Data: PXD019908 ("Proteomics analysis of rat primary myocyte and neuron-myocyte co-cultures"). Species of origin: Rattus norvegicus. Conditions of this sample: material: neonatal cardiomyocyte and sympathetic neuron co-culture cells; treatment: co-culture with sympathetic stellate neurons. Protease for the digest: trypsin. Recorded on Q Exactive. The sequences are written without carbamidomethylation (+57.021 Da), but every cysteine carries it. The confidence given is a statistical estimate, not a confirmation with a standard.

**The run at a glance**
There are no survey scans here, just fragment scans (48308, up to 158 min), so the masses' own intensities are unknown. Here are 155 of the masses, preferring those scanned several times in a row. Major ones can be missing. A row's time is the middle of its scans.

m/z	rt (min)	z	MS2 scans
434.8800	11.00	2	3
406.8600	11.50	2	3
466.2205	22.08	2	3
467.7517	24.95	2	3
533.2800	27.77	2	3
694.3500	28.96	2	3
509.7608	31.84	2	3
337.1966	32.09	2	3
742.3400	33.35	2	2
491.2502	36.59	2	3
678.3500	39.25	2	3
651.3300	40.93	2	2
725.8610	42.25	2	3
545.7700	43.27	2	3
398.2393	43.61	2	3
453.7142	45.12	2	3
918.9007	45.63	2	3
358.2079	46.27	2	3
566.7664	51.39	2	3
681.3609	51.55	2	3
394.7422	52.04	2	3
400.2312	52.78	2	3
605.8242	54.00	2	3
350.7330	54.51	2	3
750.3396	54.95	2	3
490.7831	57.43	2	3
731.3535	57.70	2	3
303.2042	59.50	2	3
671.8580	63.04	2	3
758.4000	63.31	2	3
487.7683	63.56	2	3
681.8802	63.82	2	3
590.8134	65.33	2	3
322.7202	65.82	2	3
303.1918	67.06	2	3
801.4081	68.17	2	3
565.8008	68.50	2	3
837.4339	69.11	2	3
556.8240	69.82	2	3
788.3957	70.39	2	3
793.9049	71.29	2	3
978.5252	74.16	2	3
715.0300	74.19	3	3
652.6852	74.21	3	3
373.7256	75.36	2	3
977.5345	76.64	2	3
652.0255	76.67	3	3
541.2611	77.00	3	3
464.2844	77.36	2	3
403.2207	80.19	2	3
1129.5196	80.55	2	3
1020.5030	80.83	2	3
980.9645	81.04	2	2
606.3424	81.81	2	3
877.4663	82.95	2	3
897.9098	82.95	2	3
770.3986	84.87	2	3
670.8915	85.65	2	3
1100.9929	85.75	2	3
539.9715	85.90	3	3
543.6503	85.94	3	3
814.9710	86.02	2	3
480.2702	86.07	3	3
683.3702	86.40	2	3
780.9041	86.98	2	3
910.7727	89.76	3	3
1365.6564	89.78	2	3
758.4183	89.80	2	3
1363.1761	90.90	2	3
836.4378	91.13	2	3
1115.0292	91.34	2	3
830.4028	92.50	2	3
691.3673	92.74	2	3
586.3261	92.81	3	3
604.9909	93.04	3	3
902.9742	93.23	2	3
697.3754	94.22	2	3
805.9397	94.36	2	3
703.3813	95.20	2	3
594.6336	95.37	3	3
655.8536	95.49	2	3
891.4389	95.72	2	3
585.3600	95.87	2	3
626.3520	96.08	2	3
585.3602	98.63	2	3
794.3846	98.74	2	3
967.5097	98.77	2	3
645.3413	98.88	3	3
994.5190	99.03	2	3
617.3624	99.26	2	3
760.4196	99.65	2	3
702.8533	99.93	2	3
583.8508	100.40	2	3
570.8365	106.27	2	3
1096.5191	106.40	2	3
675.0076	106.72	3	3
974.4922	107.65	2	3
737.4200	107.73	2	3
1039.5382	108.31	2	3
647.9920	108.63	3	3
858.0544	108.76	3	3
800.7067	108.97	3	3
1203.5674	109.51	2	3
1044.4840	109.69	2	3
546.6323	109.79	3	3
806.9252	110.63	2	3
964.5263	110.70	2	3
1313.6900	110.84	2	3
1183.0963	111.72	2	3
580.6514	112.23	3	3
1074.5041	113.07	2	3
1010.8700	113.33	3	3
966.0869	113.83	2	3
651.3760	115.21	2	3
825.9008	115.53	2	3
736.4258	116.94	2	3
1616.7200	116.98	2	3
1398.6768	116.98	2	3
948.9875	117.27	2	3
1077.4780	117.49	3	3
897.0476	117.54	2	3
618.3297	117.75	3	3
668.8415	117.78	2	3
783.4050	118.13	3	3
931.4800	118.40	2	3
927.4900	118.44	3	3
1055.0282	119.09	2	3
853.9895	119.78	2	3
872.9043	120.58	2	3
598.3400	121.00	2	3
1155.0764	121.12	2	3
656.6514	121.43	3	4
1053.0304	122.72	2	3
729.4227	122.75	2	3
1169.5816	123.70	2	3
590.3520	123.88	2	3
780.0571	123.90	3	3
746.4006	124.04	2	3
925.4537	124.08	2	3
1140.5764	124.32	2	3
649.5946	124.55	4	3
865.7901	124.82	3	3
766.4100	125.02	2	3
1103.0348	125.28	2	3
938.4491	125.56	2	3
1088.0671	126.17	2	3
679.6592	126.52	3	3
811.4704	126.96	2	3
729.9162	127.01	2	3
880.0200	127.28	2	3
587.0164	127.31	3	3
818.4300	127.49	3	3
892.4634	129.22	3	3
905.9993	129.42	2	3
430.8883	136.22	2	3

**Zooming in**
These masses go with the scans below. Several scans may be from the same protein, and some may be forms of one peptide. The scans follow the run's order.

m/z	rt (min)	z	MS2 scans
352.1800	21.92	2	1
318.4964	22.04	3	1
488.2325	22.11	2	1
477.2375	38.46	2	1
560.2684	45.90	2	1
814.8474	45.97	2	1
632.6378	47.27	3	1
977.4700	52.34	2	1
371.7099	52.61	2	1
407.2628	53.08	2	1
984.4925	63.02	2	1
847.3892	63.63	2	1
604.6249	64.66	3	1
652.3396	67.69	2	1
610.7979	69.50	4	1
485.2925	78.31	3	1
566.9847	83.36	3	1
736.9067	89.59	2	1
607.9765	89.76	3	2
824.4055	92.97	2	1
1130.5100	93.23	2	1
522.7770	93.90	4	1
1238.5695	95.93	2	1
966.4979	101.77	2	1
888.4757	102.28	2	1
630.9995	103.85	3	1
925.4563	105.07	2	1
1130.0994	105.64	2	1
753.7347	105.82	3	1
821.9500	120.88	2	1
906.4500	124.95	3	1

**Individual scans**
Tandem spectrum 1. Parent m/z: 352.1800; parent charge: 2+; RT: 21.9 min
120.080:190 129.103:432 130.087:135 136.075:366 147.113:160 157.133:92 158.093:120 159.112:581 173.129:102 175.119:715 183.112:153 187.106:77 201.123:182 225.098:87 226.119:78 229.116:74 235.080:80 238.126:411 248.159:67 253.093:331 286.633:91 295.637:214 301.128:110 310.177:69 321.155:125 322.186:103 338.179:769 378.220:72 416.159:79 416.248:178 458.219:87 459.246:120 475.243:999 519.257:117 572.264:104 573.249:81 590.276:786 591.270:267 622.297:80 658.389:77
Assignment: not identified

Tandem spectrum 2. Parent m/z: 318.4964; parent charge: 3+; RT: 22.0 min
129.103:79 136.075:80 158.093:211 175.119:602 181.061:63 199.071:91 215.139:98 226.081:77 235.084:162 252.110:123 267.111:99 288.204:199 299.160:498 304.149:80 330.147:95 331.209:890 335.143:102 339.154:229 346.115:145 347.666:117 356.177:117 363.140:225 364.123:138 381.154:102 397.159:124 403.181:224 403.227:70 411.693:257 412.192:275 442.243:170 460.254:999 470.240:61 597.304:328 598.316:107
Assignment: IENHEGVR
P(correct): 99%
From: Pyruvate kinase PKM (Pkm, P11980)
Ion assignments: y1-NH3 at 158.093, y1 at 175.119, a2 at 215.139, internal NH at 252.110, internal HE at 267.111, y5 2+ at 299.160, y3 at 331.209, y6-NH3 2+ at 347.666, y6 2+ at 356.177, internal ENH-H2O at 363.140, internal ENH at 381.154, y7-H2O 2+ at 411.693, y7-NH3 2+ at 412.192, y4-H2O at 442.243, y4 at 460.254, y5 at 597.304

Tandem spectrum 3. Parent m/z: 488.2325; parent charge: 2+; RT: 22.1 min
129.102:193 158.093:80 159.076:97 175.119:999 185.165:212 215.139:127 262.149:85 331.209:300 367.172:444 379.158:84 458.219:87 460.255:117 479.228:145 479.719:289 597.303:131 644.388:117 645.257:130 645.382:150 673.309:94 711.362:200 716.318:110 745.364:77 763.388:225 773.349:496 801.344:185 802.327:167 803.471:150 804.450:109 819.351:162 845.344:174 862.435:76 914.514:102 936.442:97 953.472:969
Against scan 2, this peptide measures about 21.98 Da heavier. The peaks in common include scan 2's y1, y3, y4 and y5.
Assignment: IENHEGVR with a sodium ion in place of a proton (+21.982 Da) (unlocalised)
P(correct): 90%
From: Pyruvate kinase PKM (Pkm, P11980)
Ion assignments: y1-NH3 at 158.093, y1 at 175.119, y3 at 331.209, b3 at 379.158, y4 at 460.255, parent-H2O 2+ at 479.228, parent-NH3 2+ at 479.719, y5 at 597.303, b5 at 645.257, y6 at 711.362, a7 at 773.349, b7 at 801.344, y7-NH3 at 845.344

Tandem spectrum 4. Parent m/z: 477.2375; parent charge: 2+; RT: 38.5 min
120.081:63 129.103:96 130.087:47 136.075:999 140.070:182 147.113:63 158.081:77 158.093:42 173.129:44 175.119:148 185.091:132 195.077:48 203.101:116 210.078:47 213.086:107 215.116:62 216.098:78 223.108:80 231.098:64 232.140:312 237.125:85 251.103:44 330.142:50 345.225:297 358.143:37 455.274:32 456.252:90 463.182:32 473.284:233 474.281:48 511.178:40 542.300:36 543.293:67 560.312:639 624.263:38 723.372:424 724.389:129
Assignment: ETYSQLGR
P(correct): 99%
From: Myosin light chain 7 (Myl7, F1M7K3)
Ion assignments: imm(Y) at 136.075, y1-NH3 at 158.093, y1 at 175.119, a2 at 203.101, b2-H2O at 213.086, y2-NH3 at 215.116, internal SQ at 216.098, internal YS-CO at 223.108, b2 at 231.098, y2 at 232.140, internal YS at 251.103, y3 at 345.225, y4-H2O at 455.274, y4-NH3 at 456.252, b4-H2O at 463.182, y4 at 473.284, y5-H2O at 542.300, y5-NH3 at 543.293, y5 at 560.312, y6 at 723.372

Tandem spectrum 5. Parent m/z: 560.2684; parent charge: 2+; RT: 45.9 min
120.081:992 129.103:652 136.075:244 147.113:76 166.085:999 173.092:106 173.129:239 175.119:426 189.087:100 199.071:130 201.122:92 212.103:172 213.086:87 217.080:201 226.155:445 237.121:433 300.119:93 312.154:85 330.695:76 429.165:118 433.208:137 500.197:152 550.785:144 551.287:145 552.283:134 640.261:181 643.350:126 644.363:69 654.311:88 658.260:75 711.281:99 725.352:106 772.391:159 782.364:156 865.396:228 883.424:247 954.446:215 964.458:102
Assignment: PKPDSEAGTAF
P(correct): 99%
From: Pyruvate kinase PKM (Pkm, P11980)
Ion assignments: imm(F) at 120.081, y1 at 166.085, internal TA at 173.092, internal SE-CO at 189.087, internal SE-H2O at 199.071, internal PD at 213.086, internal SE at 217.080, b2 at 226.155, y2 at 237.121, internal PDS at 300.119, b9-H2O 2+ at 433.208, internal PDSEA at 500.197, b6 at 654.311, b7 at 725.352, b8 at 782.364, b9-H2O at 865.396, b9 at 883.424, b10 at 954.446

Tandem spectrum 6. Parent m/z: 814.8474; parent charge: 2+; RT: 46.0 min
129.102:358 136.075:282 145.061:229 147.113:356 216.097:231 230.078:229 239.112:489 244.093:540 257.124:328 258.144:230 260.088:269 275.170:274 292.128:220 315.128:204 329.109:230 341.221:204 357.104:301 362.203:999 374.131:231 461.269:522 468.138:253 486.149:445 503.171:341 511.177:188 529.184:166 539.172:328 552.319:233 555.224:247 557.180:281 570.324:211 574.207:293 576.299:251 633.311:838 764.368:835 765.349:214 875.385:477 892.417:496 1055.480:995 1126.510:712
Assignment: SGDNEAYQMGDVSQK
P(correct): 99%
From: Single-stranded DNA-binding protein, mitochondrial (Ssbp1, P28042)
Ion assignments: y1-H2O at 129.102, imm(Y) at 136.075, b2 at 145.061, y1 at 147.113, internal SQ at 216.097, internal DN at 230.078, internal NE at 244.093, y2-NH3 at 258.144, b3 at 260.088, y2 at 275.170, internal YQ at 292.128, internal NEA at 315.128, b4-NH3 at 357.104, y3 at 362.203, b4 at 374.131, y4 at 461.269, b5-NH3 at 486.149, b5 at 503.171, b6-NH3 at 557.180, b6 at 574.207, y5 at 576.299, y6 at 633.311, y7 at 764.368, y8-NH3 at 875.385, y8 at 892.417, y9 at 1055.480, y10 at 1126.510

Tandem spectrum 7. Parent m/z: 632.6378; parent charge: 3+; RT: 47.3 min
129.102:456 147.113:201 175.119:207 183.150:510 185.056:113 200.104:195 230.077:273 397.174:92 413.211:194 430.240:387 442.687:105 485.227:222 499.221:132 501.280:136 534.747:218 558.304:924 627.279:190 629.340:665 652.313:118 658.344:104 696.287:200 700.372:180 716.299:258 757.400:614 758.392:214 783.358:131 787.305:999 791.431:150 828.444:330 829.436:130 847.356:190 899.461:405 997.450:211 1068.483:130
Assignment: RPEDECPIAAGAAGAPASR
P(correct): 99%
From: PRKC apoptosis WT1 regulator protein (Pawr, Q62627)
Ion assignments: y1 at 175.119, internal AAG at 200.104, y4-NH3 at 413.211, y4 at 430.240, b7 2+ at 442.687, b8 2+ at 499.221, y5 at 501.280, b9 2+ at 534.747, y6 at 558.304, b5 at 627.279, y7 at 629.340, y8 at 700.372, y9 at 757.400, b6 at 787.305, y10 at 828.444, y11 at 899.461, b8 at 997.450, b9 at 1068.483

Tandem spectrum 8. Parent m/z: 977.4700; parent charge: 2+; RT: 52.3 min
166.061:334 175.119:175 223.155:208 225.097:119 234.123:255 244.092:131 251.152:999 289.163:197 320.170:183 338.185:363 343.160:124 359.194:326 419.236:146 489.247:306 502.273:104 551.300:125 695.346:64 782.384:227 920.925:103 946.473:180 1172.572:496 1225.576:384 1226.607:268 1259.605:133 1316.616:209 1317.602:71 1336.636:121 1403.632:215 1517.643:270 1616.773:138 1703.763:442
Assignment: IHSVNSGSPEGALTDAENR
P(correct): 99%
From: Family with sequence similarity 114, member A1 (Fam114a1, A0A8I5ZXD6)
Ion assignments: y1 at 175.119, a2 at 223.155, internal EN at 244.092, b2 at 251.152, y2 at 289.163, b3-H2O at 320.170, b3 at 338.185, b4-H2O at 419.236, y4 at 489.247, b5 at 551.300, b7 at 695.346, b8 at 782.384, y18 2+ at 920.925, y9 at 946.473, y11 at 1172.572, y12 at 1259.605, y13 at 1316.616, y14 at 1403.632, y16 at 1616.773, y17 at 1703.763

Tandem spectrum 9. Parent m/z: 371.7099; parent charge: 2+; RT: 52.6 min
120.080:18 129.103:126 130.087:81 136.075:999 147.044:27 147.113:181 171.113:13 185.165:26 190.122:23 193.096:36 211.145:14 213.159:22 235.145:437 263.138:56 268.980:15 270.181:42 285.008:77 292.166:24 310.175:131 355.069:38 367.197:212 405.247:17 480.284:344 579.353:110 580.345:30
Assignment: unassigned

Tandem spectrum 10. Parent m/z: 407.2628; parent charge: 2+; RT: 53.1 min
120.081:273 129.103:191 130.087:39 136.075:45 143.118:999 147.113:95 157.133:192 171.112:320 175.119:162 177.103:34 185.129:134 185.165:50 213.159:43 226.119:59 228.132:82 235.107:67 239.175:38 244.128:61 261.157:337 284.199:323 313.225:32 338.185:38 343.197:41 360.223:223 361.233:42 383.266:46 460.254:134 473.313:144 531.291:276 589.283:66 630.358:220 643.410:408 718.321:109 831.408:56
Assignment: no confident match

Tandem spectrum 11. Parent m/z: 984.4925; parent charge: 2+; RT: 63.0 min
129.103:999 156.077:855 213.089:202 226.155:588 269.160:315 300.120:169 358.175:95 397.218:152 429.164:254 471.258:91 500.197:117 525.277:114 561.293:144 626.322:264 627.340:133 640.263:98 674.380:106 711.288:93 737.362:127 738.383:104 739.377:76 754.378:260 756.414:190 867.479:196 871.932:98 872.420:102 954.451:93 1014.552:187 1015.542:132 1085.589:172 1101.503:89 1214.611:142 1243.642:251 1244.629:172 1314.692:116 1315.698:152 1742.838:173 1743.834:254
Against scan 5, this peptide measures about 848.45 Da heavier. The peaks in common include scan 5's b2 and b10. Moved by the same mass: scan 5's y1 to 1014.552 (y8 here), y2 to 1085.589 (y9 here).
Assignment: PKPDSEAGTAFIQTQQLH
P(correct): 99%
From: Pyruvate kinase PKM (Pkm, P11980)
Ion assignments: y1 at 156.077, internal PD at 213.089, b2 at 226.155, y2 at 269.160, internal PDS at 300.120, internal QTQ at 358.175, y3 at 397.218, internal PDSE at 429.164, internal IQTQ at 471.258, internal PDSEA at 500.197, b5 at 525.277, y5 at 626.322, y6-NH3 at 737.362, y6 at 754.378, y7 at 867.479, y16 2+ at 871.932, b10 at 954.451, y8 at 1014.552, y9 at 1085.589, b11 at 1101.503, b12 at 1214.611, y11 at 1243.642, y12 at 1314.692, y12 isotope at 1315.698, y16 at 1742.838, y16 isotope at 1743.834

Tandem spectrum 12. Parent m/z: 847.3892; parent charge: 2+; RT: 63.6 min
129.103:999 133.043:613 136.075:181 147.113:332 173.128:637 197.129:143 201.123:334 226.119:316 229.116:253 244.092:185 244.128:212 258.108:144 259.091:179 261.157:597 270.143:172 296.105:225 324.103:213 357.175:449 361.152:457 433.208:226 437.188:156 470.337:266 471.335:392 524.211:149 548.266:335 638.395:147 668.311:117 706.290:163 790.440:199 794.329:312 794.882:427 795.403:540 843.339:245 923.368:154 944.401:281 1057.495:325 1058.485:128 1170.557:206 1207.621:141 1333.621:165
Assignment: SLCYIITHGDEKEE
P(correct): 99%
From: Myosin light chain 7 (Myl7, F1M7K3)
Ion assignments: imm(C(cam)) at 133.043, imm(Y) at 136.075, a2 at 173.128, b2 at 201.123, y2-H2O at 259.091, b3 at 361.152, b4 at 524.211, y6 at 706.290, y13-H2O 2+ at 794.882, y7 at 843.339, y8 at 944.401, y9 at 1057.495, y10 at 1170.557, y11 at 1333.621

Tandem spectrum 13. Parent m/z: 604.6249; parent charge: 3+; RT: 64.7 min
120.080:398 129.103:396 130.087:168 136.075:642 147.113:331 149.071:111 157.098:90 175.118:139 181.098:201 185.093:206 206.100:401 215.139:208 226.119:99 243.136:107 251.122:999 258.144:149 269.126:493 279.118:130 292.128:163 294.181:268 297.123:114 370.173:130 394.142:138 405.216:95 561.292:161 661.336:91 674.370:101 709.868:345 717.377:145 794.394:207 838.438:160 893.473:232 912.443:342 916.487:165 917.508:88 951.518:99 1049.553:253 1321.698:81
Assignment: MFDPSGQGVVNKEEFK
P(correct): 99%
From: Myosin light chain 7 (Myl7, F1M7K3)
Ion assignments: imm(F) at 120.080, y1-H2O at 129.103, y1-NH3 at 130.087, y1 at 147.113, internal GV at 157.098, internal PS at 185.093, a2 at 251.122, internal KE at 258.144, b2 at 279.118, y2 at 294.181, internal PSGQ at 370.173, b3 at 394.142, y3-H2O at 405.216, y12 2+ at 661.336, y13 2+ at 709.868, y6 at 794.394, y7 at 893.473, y9 at 1049.553, y12 at 1321.698

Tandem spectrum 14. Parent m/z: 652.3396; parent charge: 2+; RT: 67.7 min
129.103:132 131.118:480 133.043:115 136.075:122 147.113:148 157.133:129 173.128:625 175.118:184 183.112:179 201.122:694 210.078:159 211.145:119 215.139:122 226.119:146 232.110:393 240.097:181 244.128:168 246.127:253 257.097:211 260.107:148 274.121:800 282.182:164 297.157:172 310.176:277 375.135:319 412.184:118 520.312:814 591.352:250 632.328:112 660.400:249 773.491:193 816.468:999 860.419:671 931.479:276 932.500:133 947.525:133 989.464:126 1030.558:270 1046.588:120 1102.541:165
Assignment: no confident match

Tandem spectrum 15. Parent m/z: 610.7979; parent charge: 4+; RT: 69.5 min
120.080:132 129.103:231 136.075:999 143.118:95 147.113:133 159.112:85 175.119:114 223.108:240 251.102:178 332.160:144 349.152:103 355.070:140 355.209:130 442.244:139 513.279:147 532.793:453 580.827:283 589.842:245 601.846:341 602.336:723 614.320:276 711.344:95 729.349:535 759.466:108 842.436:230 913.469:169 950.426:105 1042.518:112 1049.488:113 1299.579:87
Assignment: YSVLQQHAEADGVEALDTASHAK
P(correct): 99%
From: Sortilin (Sort1, O54861)
Ion assignments: y1-H2O at 129.103, imm(Y) at 136.075, y1 at 147.113, a2 at 223.108, b2 at 251.102, b3-H2O at 332.160, y3 at 355.209, y4 at 442.244, y5 at 513.279, y6 at 614.320, y7-H2O at 711.344, y7 at 729.349, y8 at 842.436, y9 at 913.469, y10 at 1042.518, b12 at 1299.579

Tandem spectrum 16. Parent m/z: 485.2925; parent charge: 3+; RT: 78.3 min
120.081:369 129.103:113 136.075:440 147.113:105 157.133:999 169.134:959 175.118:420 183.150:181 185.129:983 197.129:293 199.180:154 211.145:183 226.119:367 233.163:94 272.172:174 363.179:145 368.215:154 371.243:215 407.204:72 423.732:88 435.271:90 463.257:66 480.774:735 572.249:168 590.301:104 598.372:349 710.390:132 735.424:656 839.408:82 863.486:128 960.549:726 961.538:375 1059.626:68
Assignment: ALLPVPQHLNPVR
P(correct): 99%
From: 2-hydroxyacyl-CoA lyase 2 (Ilvbl, A6K931)
Ion assignments: a2 at 157.133, internal PV-CO at 169.134, y1 at 175.118, internal LP-CO at 183.150, b2 at 185.129, internal PV at 197.129, internal LP at 211.145, internal PQ at 226.119, internal PQH at 363.179, y6 2+ at 368.215, y3 at 371.243, y7-NH3 2+ at 423.732, y8 2+ at 480.774, y5 at 598.372, y6 at 735.424, y7 at 863.486, y8 at 960.549, y9 at 1059.626

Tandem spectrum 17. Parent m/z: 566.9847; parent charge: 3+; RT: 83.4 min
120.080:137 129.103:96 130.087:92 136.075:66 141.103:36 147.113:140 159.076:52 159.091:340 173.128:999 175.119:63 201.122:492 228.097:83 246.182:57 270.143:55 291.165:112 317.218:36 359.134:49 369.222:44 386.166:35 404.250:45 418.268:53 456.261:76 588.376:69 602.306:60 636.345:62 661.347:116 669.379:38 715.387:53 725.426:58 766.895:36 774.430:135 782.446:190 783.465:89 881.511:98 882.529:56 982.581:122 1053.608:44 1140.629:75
Assignment: SLLSSASATVGHGLTAVK
P(correct): 99%
From: Family with sequence similarity 114, member A1 (Fam114a1, A0A8I5ZXD6)
Ion assignments: y1-H2O at 129.103, y1-NH3 at 130.087, y1 at 147.113, internal SA at 159.076, a2 at 173.128, b2 at 201.122, y2 at 246.182, y3 at 317.218, y4 at 418.268, y6 at 588.376, y7 at 725.426, y8 at 782.446, y9 at 881.511, y10 at 982.581, y11 at 1053.608, y12 at 1140.629

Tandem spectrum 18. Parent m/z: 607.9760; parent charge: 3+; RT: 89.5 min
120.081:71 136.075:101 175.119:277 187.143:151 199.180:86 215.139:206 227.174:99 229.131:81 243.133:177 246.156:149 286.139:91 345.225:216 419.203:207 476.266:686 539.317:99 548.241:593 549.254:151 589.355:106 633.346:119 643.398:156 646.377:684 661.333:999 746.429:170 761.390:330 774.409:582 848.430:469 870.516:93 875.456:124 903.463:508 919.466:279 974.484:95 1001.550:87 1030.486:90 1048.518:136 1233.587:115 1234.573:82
Assignment: RFDEILEASDGIMVAR
P(correct): 99%
From: Pyruvate kinase PKM (Pkm, P11980)
Ion assignments: imm(F) at 120.081, y1 at 175.119, internal IL-CO at 199.180, internal EI-CO at 215.139, internal IL at 227.174, y2-NH3 at 229.131, internal EI at 243.133, y2 at 246.156, internal DGI at 286.139, y3 at 345.225, b3 at 419.203, y4 at 476.266, b4 at 548.241, y5 at 589.355, y6 at 646.377, b5 at 661.333, y7 at 761.390, b6 at 774.409, y8 at 848.430, b7 at 903.463, y9 at 919.466, b8 at 974.484, y10-H2O at 1030.486, y10 at 1048.518, b11 at 1233.587

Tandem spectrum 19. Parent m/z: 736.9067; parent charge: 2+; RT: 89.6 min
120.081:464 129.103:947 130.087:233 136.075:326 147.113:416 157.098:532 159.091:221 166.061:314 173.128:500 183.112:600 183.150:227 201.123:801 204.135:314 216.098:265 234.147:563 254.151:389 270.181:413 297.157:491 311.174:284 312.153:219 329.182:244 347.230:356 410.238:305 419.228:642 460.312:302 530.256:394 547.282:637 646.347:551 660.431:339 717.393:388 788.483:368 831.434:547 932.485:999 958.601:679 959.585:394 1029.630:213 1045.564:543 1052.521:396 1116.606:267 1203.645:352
Assignment: GVLSALTNAVQNTGK
P(correct): 99%
From: Family with sequence similarity 114, member A1 (Fam114a1, A0A8I5ZXD6)
Ion assignments: a2 at 129.103, y1-NH3 at 130.087, y1 at 147.113, b2 at 157.098, internal LS-CO at 173.128, internal LS-H2O at 183.112, internal LS at 201.123, y2 at 204.135, internal TN at 216.098, b3 at 270.181, internal LTN-H2O at 311.174, internal LTN at 329.182, b5-H2O at 410.238, y4 at 419.228, y5-NH3 at 530.256, y5 at 547.282, y7 at 717.393, y8 at 831.434, y9 at 932.485, y10 at 1045.564, y11 at 1116.606, y12 at 1203.645

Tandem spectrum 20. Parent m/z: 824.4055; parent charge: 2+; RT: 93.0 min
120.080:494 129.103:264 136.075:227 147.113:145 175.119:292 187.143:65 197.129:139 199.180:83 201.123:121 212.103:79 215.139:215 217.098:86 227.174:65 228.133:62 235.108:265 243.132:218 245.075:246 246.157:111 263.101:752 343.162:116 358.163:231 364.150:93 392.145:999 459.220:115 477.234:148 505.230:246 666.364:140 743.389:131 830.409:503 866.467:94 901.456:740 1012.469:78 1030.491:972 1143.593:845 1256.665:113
Assignment: FDEILEASD(-h2o)GIMVAR
P(correct): 80%
From: Pyruvate kinase PKM (Pkm, P11980), if the peptide is right
Ion assignments: imm(F) at 120.080, y1 at 175.119, internal IL-CO at 199.180, internal EI-CO at 215.139, internal IL at 227.174, a2 at 235.108, internal EI at 243.132, internal DE at 245.075, y2 at 246.157, b2 at 263.101, internal DEI at 358.163, a3 at 364.150, b3 at 392.145, a4 at 477.234, b4 at 505.230, y7 at 743.389, y8 at 830.409, y9 at 901.456, y10-H2O at 1012.469, y10 at 1030.491, y11 at 1143.593, y12 at 1256.665

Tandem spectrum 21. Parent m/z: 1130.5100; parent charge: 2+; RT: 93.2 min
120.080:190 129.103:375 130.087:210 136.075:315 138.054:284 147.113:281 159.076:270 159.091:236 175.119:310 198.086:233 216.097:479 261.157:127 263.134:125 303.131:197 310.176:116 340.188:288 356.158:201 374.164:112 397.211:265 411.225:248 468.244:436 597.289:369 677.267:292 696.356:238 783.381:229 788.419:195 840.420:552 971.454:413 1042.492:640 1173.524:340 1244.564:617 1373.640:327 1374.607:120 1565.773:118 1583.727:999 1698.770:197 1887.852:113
Assignment: ASSQSTDPLEAMAMGSVEASYK
P(correct): 99%
From: Pyruvate kinase PKM (Pkm, P11980)
Ion assignments: y1-H2O at 129.103, y1-NH3 at 130.087, imm(Y) at 136.075, y1 at 147.113, b2 at 159.076, internal SQ-H2O at 198.086, internal SQ at 216.097, internal SSQ at 303.131, y2 at 310.176, internal PLE at 340.188, b4-H2O at 356.158, b4 at 374.164, y3 at 397.211, internal PLEA at 411.225, y4 at 468.244, y5 at 597.289, b7 at 677.267, y6 at 696.356, y7 at 783.381, y8 at 840.420, y9 at 971.454, y10 at 1042.492, y11 at 1173.524, y12 at 1244.564, y15 at 1583.727, y16 at 1698.770

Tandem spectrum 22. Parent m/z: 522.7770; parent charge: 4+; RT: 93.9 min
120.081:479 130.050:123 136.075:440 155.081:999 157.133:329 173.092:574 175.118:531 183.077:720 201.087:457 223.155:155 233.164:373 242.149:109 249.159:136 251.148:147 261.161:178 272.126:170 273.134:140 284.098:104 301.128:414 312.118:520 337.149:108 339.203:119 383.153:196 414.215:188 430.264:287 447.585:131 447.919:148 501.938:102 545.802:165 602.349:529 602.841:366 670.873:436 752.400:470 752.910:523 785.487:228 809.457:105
Assignment: EAEAAIYHLQLFEELRR
P(correct): 90%
From: a variant or close relative of Pyruvate kinase PKM (Pkm, P11980)
Ion assignments: imm(F) at 120.081, imm(Y) at 136.075, a2 at 173.092, y1 at 175.118, b2-H2O at 183.077, b2 at 201.087, internal HL-CO at 223.155, internal LF-CO at 233.164, internal LQ at 242.149, internal HL at 251.148, internal LF at 261.161, internal AEA at 272.126, internal YH-CO at 273.134, internal YH at 301.128, b3-H2O at 312.118, b4-H2O at 383.153, internal IYH at 414.215, y10 3+ at 447.585, y10 3+ isotope at 447.919, y11 3+ at 501.938, y8 2+ at 545.802, y9 2+ at 602.349, y10 2+ at 670.873, y11 2+ at 752.400

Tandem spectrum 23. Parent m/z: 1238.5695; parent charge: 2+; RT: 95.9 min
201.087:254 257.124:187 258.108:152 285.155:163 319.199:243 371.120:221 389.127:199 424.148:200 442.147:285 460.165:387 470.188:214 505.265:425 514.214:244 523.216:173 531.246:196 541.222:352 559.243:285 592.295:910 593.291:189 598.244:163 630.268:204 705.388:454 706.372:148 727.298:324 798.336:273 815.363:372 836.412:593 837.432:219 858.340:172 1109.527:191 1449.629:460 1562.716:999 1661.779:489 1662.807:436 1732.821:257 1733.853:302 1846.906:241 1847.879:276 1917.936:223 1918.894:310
Assignment: AEGSDVANAVLD(-h2o)GADCIMLSGETAK
P(correct): 45%
Close rivals: AEGSDVANAVLDGAD(-h2o)CIMLSGETAK [40%]
From: Pyruvate kinase PKM (Pkm, P11980)
Ion assignments (best match): b2 at 201.087, internal ANA at 257.124, b3 at 258.108, internal VAN at 285.155, y3 at 319.199, internal EGSD at 389.127, b5 at 460.165, y5 at 505.265, b6-H2O at 541.222, b6 at 559.243, y6 at 592.295, b7 at 630.268, y7 at 705.388, b8-NH3 at 727.298, b9-NH3 at 798.336, b9 at 815.363, y8 at 836.412, y10 at 1109.527, y14 at 1449.629, y15 at 1562.716, y16 at 1661.779, y17 at 1732.821, y19 at 1917.936

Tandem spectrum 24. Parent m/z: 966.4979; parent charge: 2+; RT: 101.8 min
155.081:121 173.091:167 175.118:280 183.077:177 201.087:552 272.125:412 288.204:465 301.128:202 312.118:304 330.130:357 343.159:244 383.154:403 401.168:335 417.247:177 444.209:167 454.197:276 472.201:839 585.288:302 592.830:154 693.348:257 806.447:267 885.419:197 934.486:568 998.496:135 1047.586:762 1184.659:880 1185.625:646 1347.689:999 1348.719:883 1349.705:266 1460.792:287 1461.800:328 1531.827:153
Relative to scan 22, this peptide measures about 156.10 Da lighter. The peaks in common include scan 22's b2 and y1. Shifted by that mass, divided by the ion's charge: scan 22's y10 2+ to 592.830 (y9 2+ here).
Assignment: EAEAAIYHLQLFEELR
P(correct): 99%
From: a variant or close relative of Pyruvate kinase PKM (Pkm, P11980)
Ion assignments: a2 at 173.091, y1 at 175.118, b2-H2O at 183.077, b2 at 201.087, internal AEA at 272.125, y2 at 288.204, internal YH at 301.128, b3-H2O at 312.118, b3 at 330.130, internal AEAA at 343.159, b4-H2O at 383.154, b4 at 401.168, y3 at 417.247, a5 at 444.209, b5-H2O at 454.197, b5 at 472.201, b6 at 585.288, y9 2+ at 592.830, y5 at 693.348, y6 at 806.447, b8 at 885.419, y7 at 934.486, b9 at 998.496, y8 at 1047.586, y9 at 1184.659, y10 at 1347.689, y11 at 1460.792, y11 isotope at 1461.800, y12 at 1531.827

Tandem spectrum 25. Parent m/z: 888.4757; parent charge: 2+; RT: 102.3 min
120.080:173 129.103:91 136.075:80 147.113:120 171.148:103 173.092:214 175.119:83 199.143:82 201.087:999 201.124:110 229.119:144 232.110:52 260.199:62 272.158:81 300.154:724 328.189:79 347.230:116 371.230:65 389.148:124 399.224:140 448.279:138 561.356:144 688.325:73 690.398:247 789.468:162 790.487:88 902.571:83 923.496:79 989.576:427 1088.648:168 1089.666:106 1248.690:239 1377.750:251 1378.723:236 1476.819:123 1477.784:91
Assignment: AEVVECVSLVELTSLK
P(correct): 99%
From: Adenine phosphoribosyltransferase (Aprt, P36972)
Ion assignments: y1-H2O at 129.103, y1 at 147.113, internal VV-CO at 171.148, a2 at 173.092, internal VV at 199.143, b2 at 201.087, internal SL at 201.124, internal EV at 229.119, y2 at 260.199, a3 at 272.158, b3 at 300.154, internal EVV at 328.189, y3 at 347.230, a4 at 371.230, internal VEC at 389.148, b4 at 399.224, y4 at 448.279, y5 at 561.356, y6 at 690.398, y7 at 789.468, y8 at 902.571, y9 at 989.576, y10 at 1088.648, y11 at 1248.690, y12 at 1377.750, y13 at 1476.819

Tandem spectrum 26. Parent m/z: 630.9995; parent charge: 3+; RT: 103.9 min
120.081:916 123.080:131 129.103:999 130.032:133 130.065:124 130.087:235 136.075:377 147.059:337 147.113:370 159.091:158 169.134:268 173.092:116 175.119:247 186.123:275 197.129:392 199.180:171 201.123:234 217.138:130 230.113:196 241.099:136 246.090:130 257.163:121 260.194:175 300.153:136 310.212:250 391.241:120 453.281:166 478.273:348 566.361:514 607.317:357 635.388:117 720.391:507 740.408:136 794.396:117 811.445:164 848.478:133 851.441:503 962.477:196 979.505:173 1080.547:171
Assignment: AGKPVICANQMLESMIK selected as M+1
P(correct): 85%
From: a variant or close relative of Pyruvate kinase PKM (Pkm, P11980)
Ion assignments: b3-H2O 2+ at 120.081, y1-H2O at 129.103, y1-NH3 at 130.087, y1 at 147.113, internal PV-CO at 169.134, internal GK at 186.123, internal PV at 197.129, b3 at 257.163, y2 at 260.194, internal PVI at 310.212, y3 at 391.241, b5 at 453.281, y4 at 478.273, b6 at 566.361, y5 at 607.317, y6 at 720.391, y7 at 851.441, y8-NH3 at 962.477, y8 at 979.505

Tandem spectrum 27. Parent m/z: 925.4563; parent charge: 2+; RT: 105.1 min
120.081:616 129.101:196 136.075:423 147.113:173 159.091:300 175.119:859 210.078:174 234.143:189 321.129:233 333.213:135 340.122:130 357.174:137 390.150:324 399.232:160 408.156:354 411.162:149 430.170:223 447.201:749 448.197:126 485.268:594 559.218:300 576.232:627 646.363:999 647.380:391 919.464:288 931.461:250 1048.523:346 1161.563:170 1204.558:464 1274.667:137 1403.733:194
Assignment: (fo)-RFDEILEASDGIMVAR
P(correct): 40%
From: Pyruvate kinase PKM (Pkm, P11980), if the peptide is right
Ion assignments: imm(F) at 120.081, y1 at 175.119, b3-NH3 at 430.170, b3 at 447.201, b4-NH3 at 559.218, b4 at 576.232, y6 at 646.363, y9 at 919.464, b7 at 931.461, y10 at 1048.523, b10 at 1204.558, y12 at 1274.667, y13 at 1403.733

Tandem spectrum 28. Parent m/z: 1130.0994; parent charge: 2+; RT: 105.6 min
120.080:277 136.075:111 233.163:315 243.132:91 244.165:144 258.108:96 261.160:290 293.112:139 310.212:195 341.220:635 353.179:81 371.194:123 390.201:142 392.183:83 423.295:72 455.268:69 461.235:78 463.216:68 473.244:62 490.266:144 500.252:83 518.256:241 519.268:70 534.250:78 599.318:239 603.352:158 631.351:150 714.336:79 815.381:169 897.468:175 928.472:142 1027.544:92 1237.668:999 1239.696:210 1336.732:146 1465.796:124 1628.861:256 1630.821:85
Assignment: FLEAGIYEVPIVITDSGNPPK
P(correct): 99%
From: Cadherin-2 (Cdh2, Q9Z1Y3)
Ion assignments: imm(F) at 120.080, imm(Y) at 136.075, a2 at 233.163, internal LE at 243.132, y2 at 244.165, internal EAG at 258.108, b2 at 261.160, internal YE at 293.112, internal VPI at 310.212, y3 at 341.220, internal LEAG at 371.194, b3 at 390.201, internal YEV at 392.183, internal PIVI at 423.295, y4 at 455.268, b4 at 461.235, internal GIYE at 463.216, a5 at 490.266, b5-H2O at 500.252, b5 at 518.256, y6 at 599.318, a6 at 603.352, b6 at 631.351, y7 at 714.336, y8 at 815.381, y9 at 928.472, y10 at 1027.544, y12 at 1237.668, y13 at 1336.732, y14 at 1465.796, y15 at 1628.861

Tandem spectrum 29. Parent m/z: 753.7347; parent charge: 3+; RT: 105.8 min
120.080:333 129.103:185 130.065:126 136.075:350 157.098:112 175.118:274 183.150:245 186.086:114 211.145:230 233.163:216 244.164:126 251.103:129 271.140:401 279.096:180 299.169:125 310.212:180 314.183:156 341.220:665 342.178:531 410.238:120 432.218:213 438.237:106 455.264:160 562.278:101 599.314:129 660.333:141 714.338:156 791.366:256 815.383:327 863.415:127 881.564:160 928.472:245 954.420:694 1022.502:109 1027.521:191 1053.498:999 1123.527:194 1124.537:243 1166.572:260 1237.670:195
The same neutral mass as scan 28, in a different charge state and at about the same time. The peaks in common include that scan's y3, y4, y6, y7, y8, y9, y10 and y12.
Assignment: FLEAGIYEVPIVITDSGNPPK
P(correct): 90%
From: Cadherin-2 (Cdh2, Q9Z1Y3)
Ion assignments: imm(F) at 120.080, y1-H2O at 129.103, imm(Y) at 136.075, a2 at 233.163, y2 at 244.164, internal VPI at 310.212, y3 at 341.220, y4-NH3 at 438.237, y4 at 455.264, y6 at 599.314, y7 at 714.338, y8 at 815.383, y9 at 928.472, b9 at 1022.502, y10 at 1027.521, y12 at 1237.670
Probably co-isolated: GVNAIVYMIDAADR (2+, m/z 754.38): b2 at 157.098, y1 at 175.118, b3 at 271.140, y4 at 432.218, y7 at 791.366, y9 at 1053.498

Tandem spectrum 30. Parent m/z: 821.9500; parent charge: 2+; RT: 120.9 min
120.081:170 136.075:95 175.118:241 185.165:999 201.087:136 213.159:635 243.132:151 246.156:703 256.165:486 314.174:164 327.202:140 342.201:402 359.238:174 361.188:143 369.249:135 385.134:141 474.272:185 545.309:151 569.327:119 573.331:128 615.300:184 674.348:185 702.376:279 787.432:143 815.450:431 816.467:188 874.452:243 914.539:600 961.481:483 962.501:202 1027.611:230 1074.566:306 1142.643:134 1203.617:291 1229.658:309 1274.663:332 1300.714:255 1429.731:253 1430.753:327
Assignment: AALLAELSSLEADALR
P(correct): 99%
From: UDP-N-acetylhexosamine pyrophosphorylase-like protein 1 (Uap1l1, B5DEH4)
Ion assignments: y1 at 175.118, b3 at 256.165, y3 at 359.238, b4 at 369.249, y4 at 474.272, y5 at 545.309, b6 at 569.327, y6 at 674.348, y7 at 787.432, y8 at 874.452, y9 at 961.481, y10 at 1074.566, y11 at 1203.617, y12 at 1274.663

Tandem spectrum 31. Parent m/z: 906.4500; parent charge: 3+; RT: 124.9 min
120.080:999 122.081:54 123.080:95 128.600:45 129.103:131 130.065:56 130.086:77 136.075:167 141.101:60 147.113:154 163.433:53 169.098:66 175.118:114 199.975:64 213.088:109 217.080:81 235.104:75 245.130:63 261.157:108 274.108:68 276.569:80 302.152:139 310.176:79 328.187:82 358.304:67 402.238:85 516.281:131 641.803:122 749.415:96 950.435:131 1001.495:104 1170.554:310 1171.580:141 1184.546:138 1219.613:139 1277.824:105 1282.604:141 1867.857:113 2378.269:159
Assignment: FSPAEVEQLFALTPM(ox)DLTGNIDYK selected as M+2
P(correct): 80%
Close rivals: FSPAEVEQLFALTP(ox)MDLTGNIDYK selected as M+2 [10%]
From: Myosin light chain 7 (Myl7, F1M7K3)
Ion assignments (best match): imm(F) at 120.080, y1-H2O at 129.103, y1-NH3 at 130.086, imm(Y) at 136.075, internal PA-CO at 141.101, y1 at 147.113, internal PA at 169.098, b2 at 235.104, y2 at 310.176, y11 2+ at 641.803, b9 at 1001.495, b11 at 1219.613, y11 at 1282.604

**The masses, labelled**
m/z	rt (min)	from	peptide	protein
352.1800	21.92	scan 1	no label	-
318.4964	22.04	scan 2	IENHEGVR	Pkm
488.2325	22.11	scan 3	IENHEGVR with a sodium ion in place of a proton (+21.982 Da) (unlocalised)	Pkm
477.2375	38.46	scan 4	ETYSQLGR	Myl7
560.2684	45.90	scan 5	PKPDSEAGTAF	Pkm
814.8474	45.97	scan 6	SGDNEAYQMGDVSQK	Ssbp1
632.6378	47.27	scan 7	RPEDECPIAAGAAGAPASR	Pawr
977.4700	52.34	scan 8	IHSVNSGSPEGALTDAENR	Fam114a1
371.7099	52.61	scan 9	no label	-
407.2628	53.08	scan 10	no label	-
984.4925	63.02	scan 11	PKPDSEAGTAFIQTQQLH	Pkm
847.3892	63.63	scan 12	SLCYIITHGDEKEE	Myl7
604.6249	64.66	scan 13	MFDPSGQGVVNKEEFK	Myl7
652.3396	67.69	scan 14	no label	-
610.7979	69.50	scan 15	YSVLQQHAEADGVEALDTASHAK	Sort1
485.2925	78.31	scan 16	ALLPVPQHLNPVR	Ilvbl
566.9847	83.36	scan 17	SLLSSASATVGHGLTAVK	Fam114a1
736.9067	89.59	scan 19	GVLSALTNAVQNTGK	Fam114a1
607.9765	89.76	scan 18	RFDEILEASDGIMVAR	Pkm
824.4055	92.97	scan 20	FDEILEASD(-h2o)GIMVAR (uncertain)	Pkm, if the peptide is right
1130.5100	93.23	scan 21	ASSQSTDPLEAMAMGSVEASYK	Pkm
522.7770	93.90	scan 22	EAEAAIYHLQLFEELRR	a variant or close relative of Pkm
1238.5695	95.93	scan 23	AEGSDVANAVLD(-h2o)GADCIMLSGETAK (site uncertain)	Pkm
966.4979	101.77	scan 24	EAEAAIYHLQLFEELR	a variant or close relative of Pkm
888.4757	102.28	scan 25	AEVVECVSLVELTSLK	Aprt
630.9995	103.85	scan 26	AGKPVICANQMLESMIK selected as M+1	a variant or close relative of Pkm
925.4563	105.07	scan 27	(fo)-RFDEILEASDGIMVAR (only a guess)	Pkm, if the peptide is right
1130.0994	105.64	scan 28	FLEAGIYEVPIVITDSGNPPK	Cdh2
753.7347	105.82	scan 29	FLEAGIYEVPIVITDSGNPPK	Cdh2
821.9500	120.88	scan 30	AALLAELSSLEADALR	Uap1l1
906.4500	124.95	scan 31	FSPAEVEQLFALTPM(ox)DLTGNIDYK selected as M+2 (site uncertain)	Myl7

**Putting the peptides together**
- Scans 2, 3, 5, 11, 18, 21, 22, 23, 24 and 26: 9 peptides of Pyruvate kinase PKM (Pkm, P11980) or of its close relatives. Scans 20 and 27 may belong here too.
- Scans 4, 12, 13 and 31: 4 peptides of Myosin light chain 7 (Myl7, F1M7K3). These scans cover residues 59-66, 113-128 and 138-175 of its 175 residues.
- Scans 8, 17 and 19: 3 peptides of Family with sequence similarity 114, member A1 (Fam114a1, A0A8I5ZXD6). These scans cover residues 153-170, 179-197 and 225-239 of its 586 residues.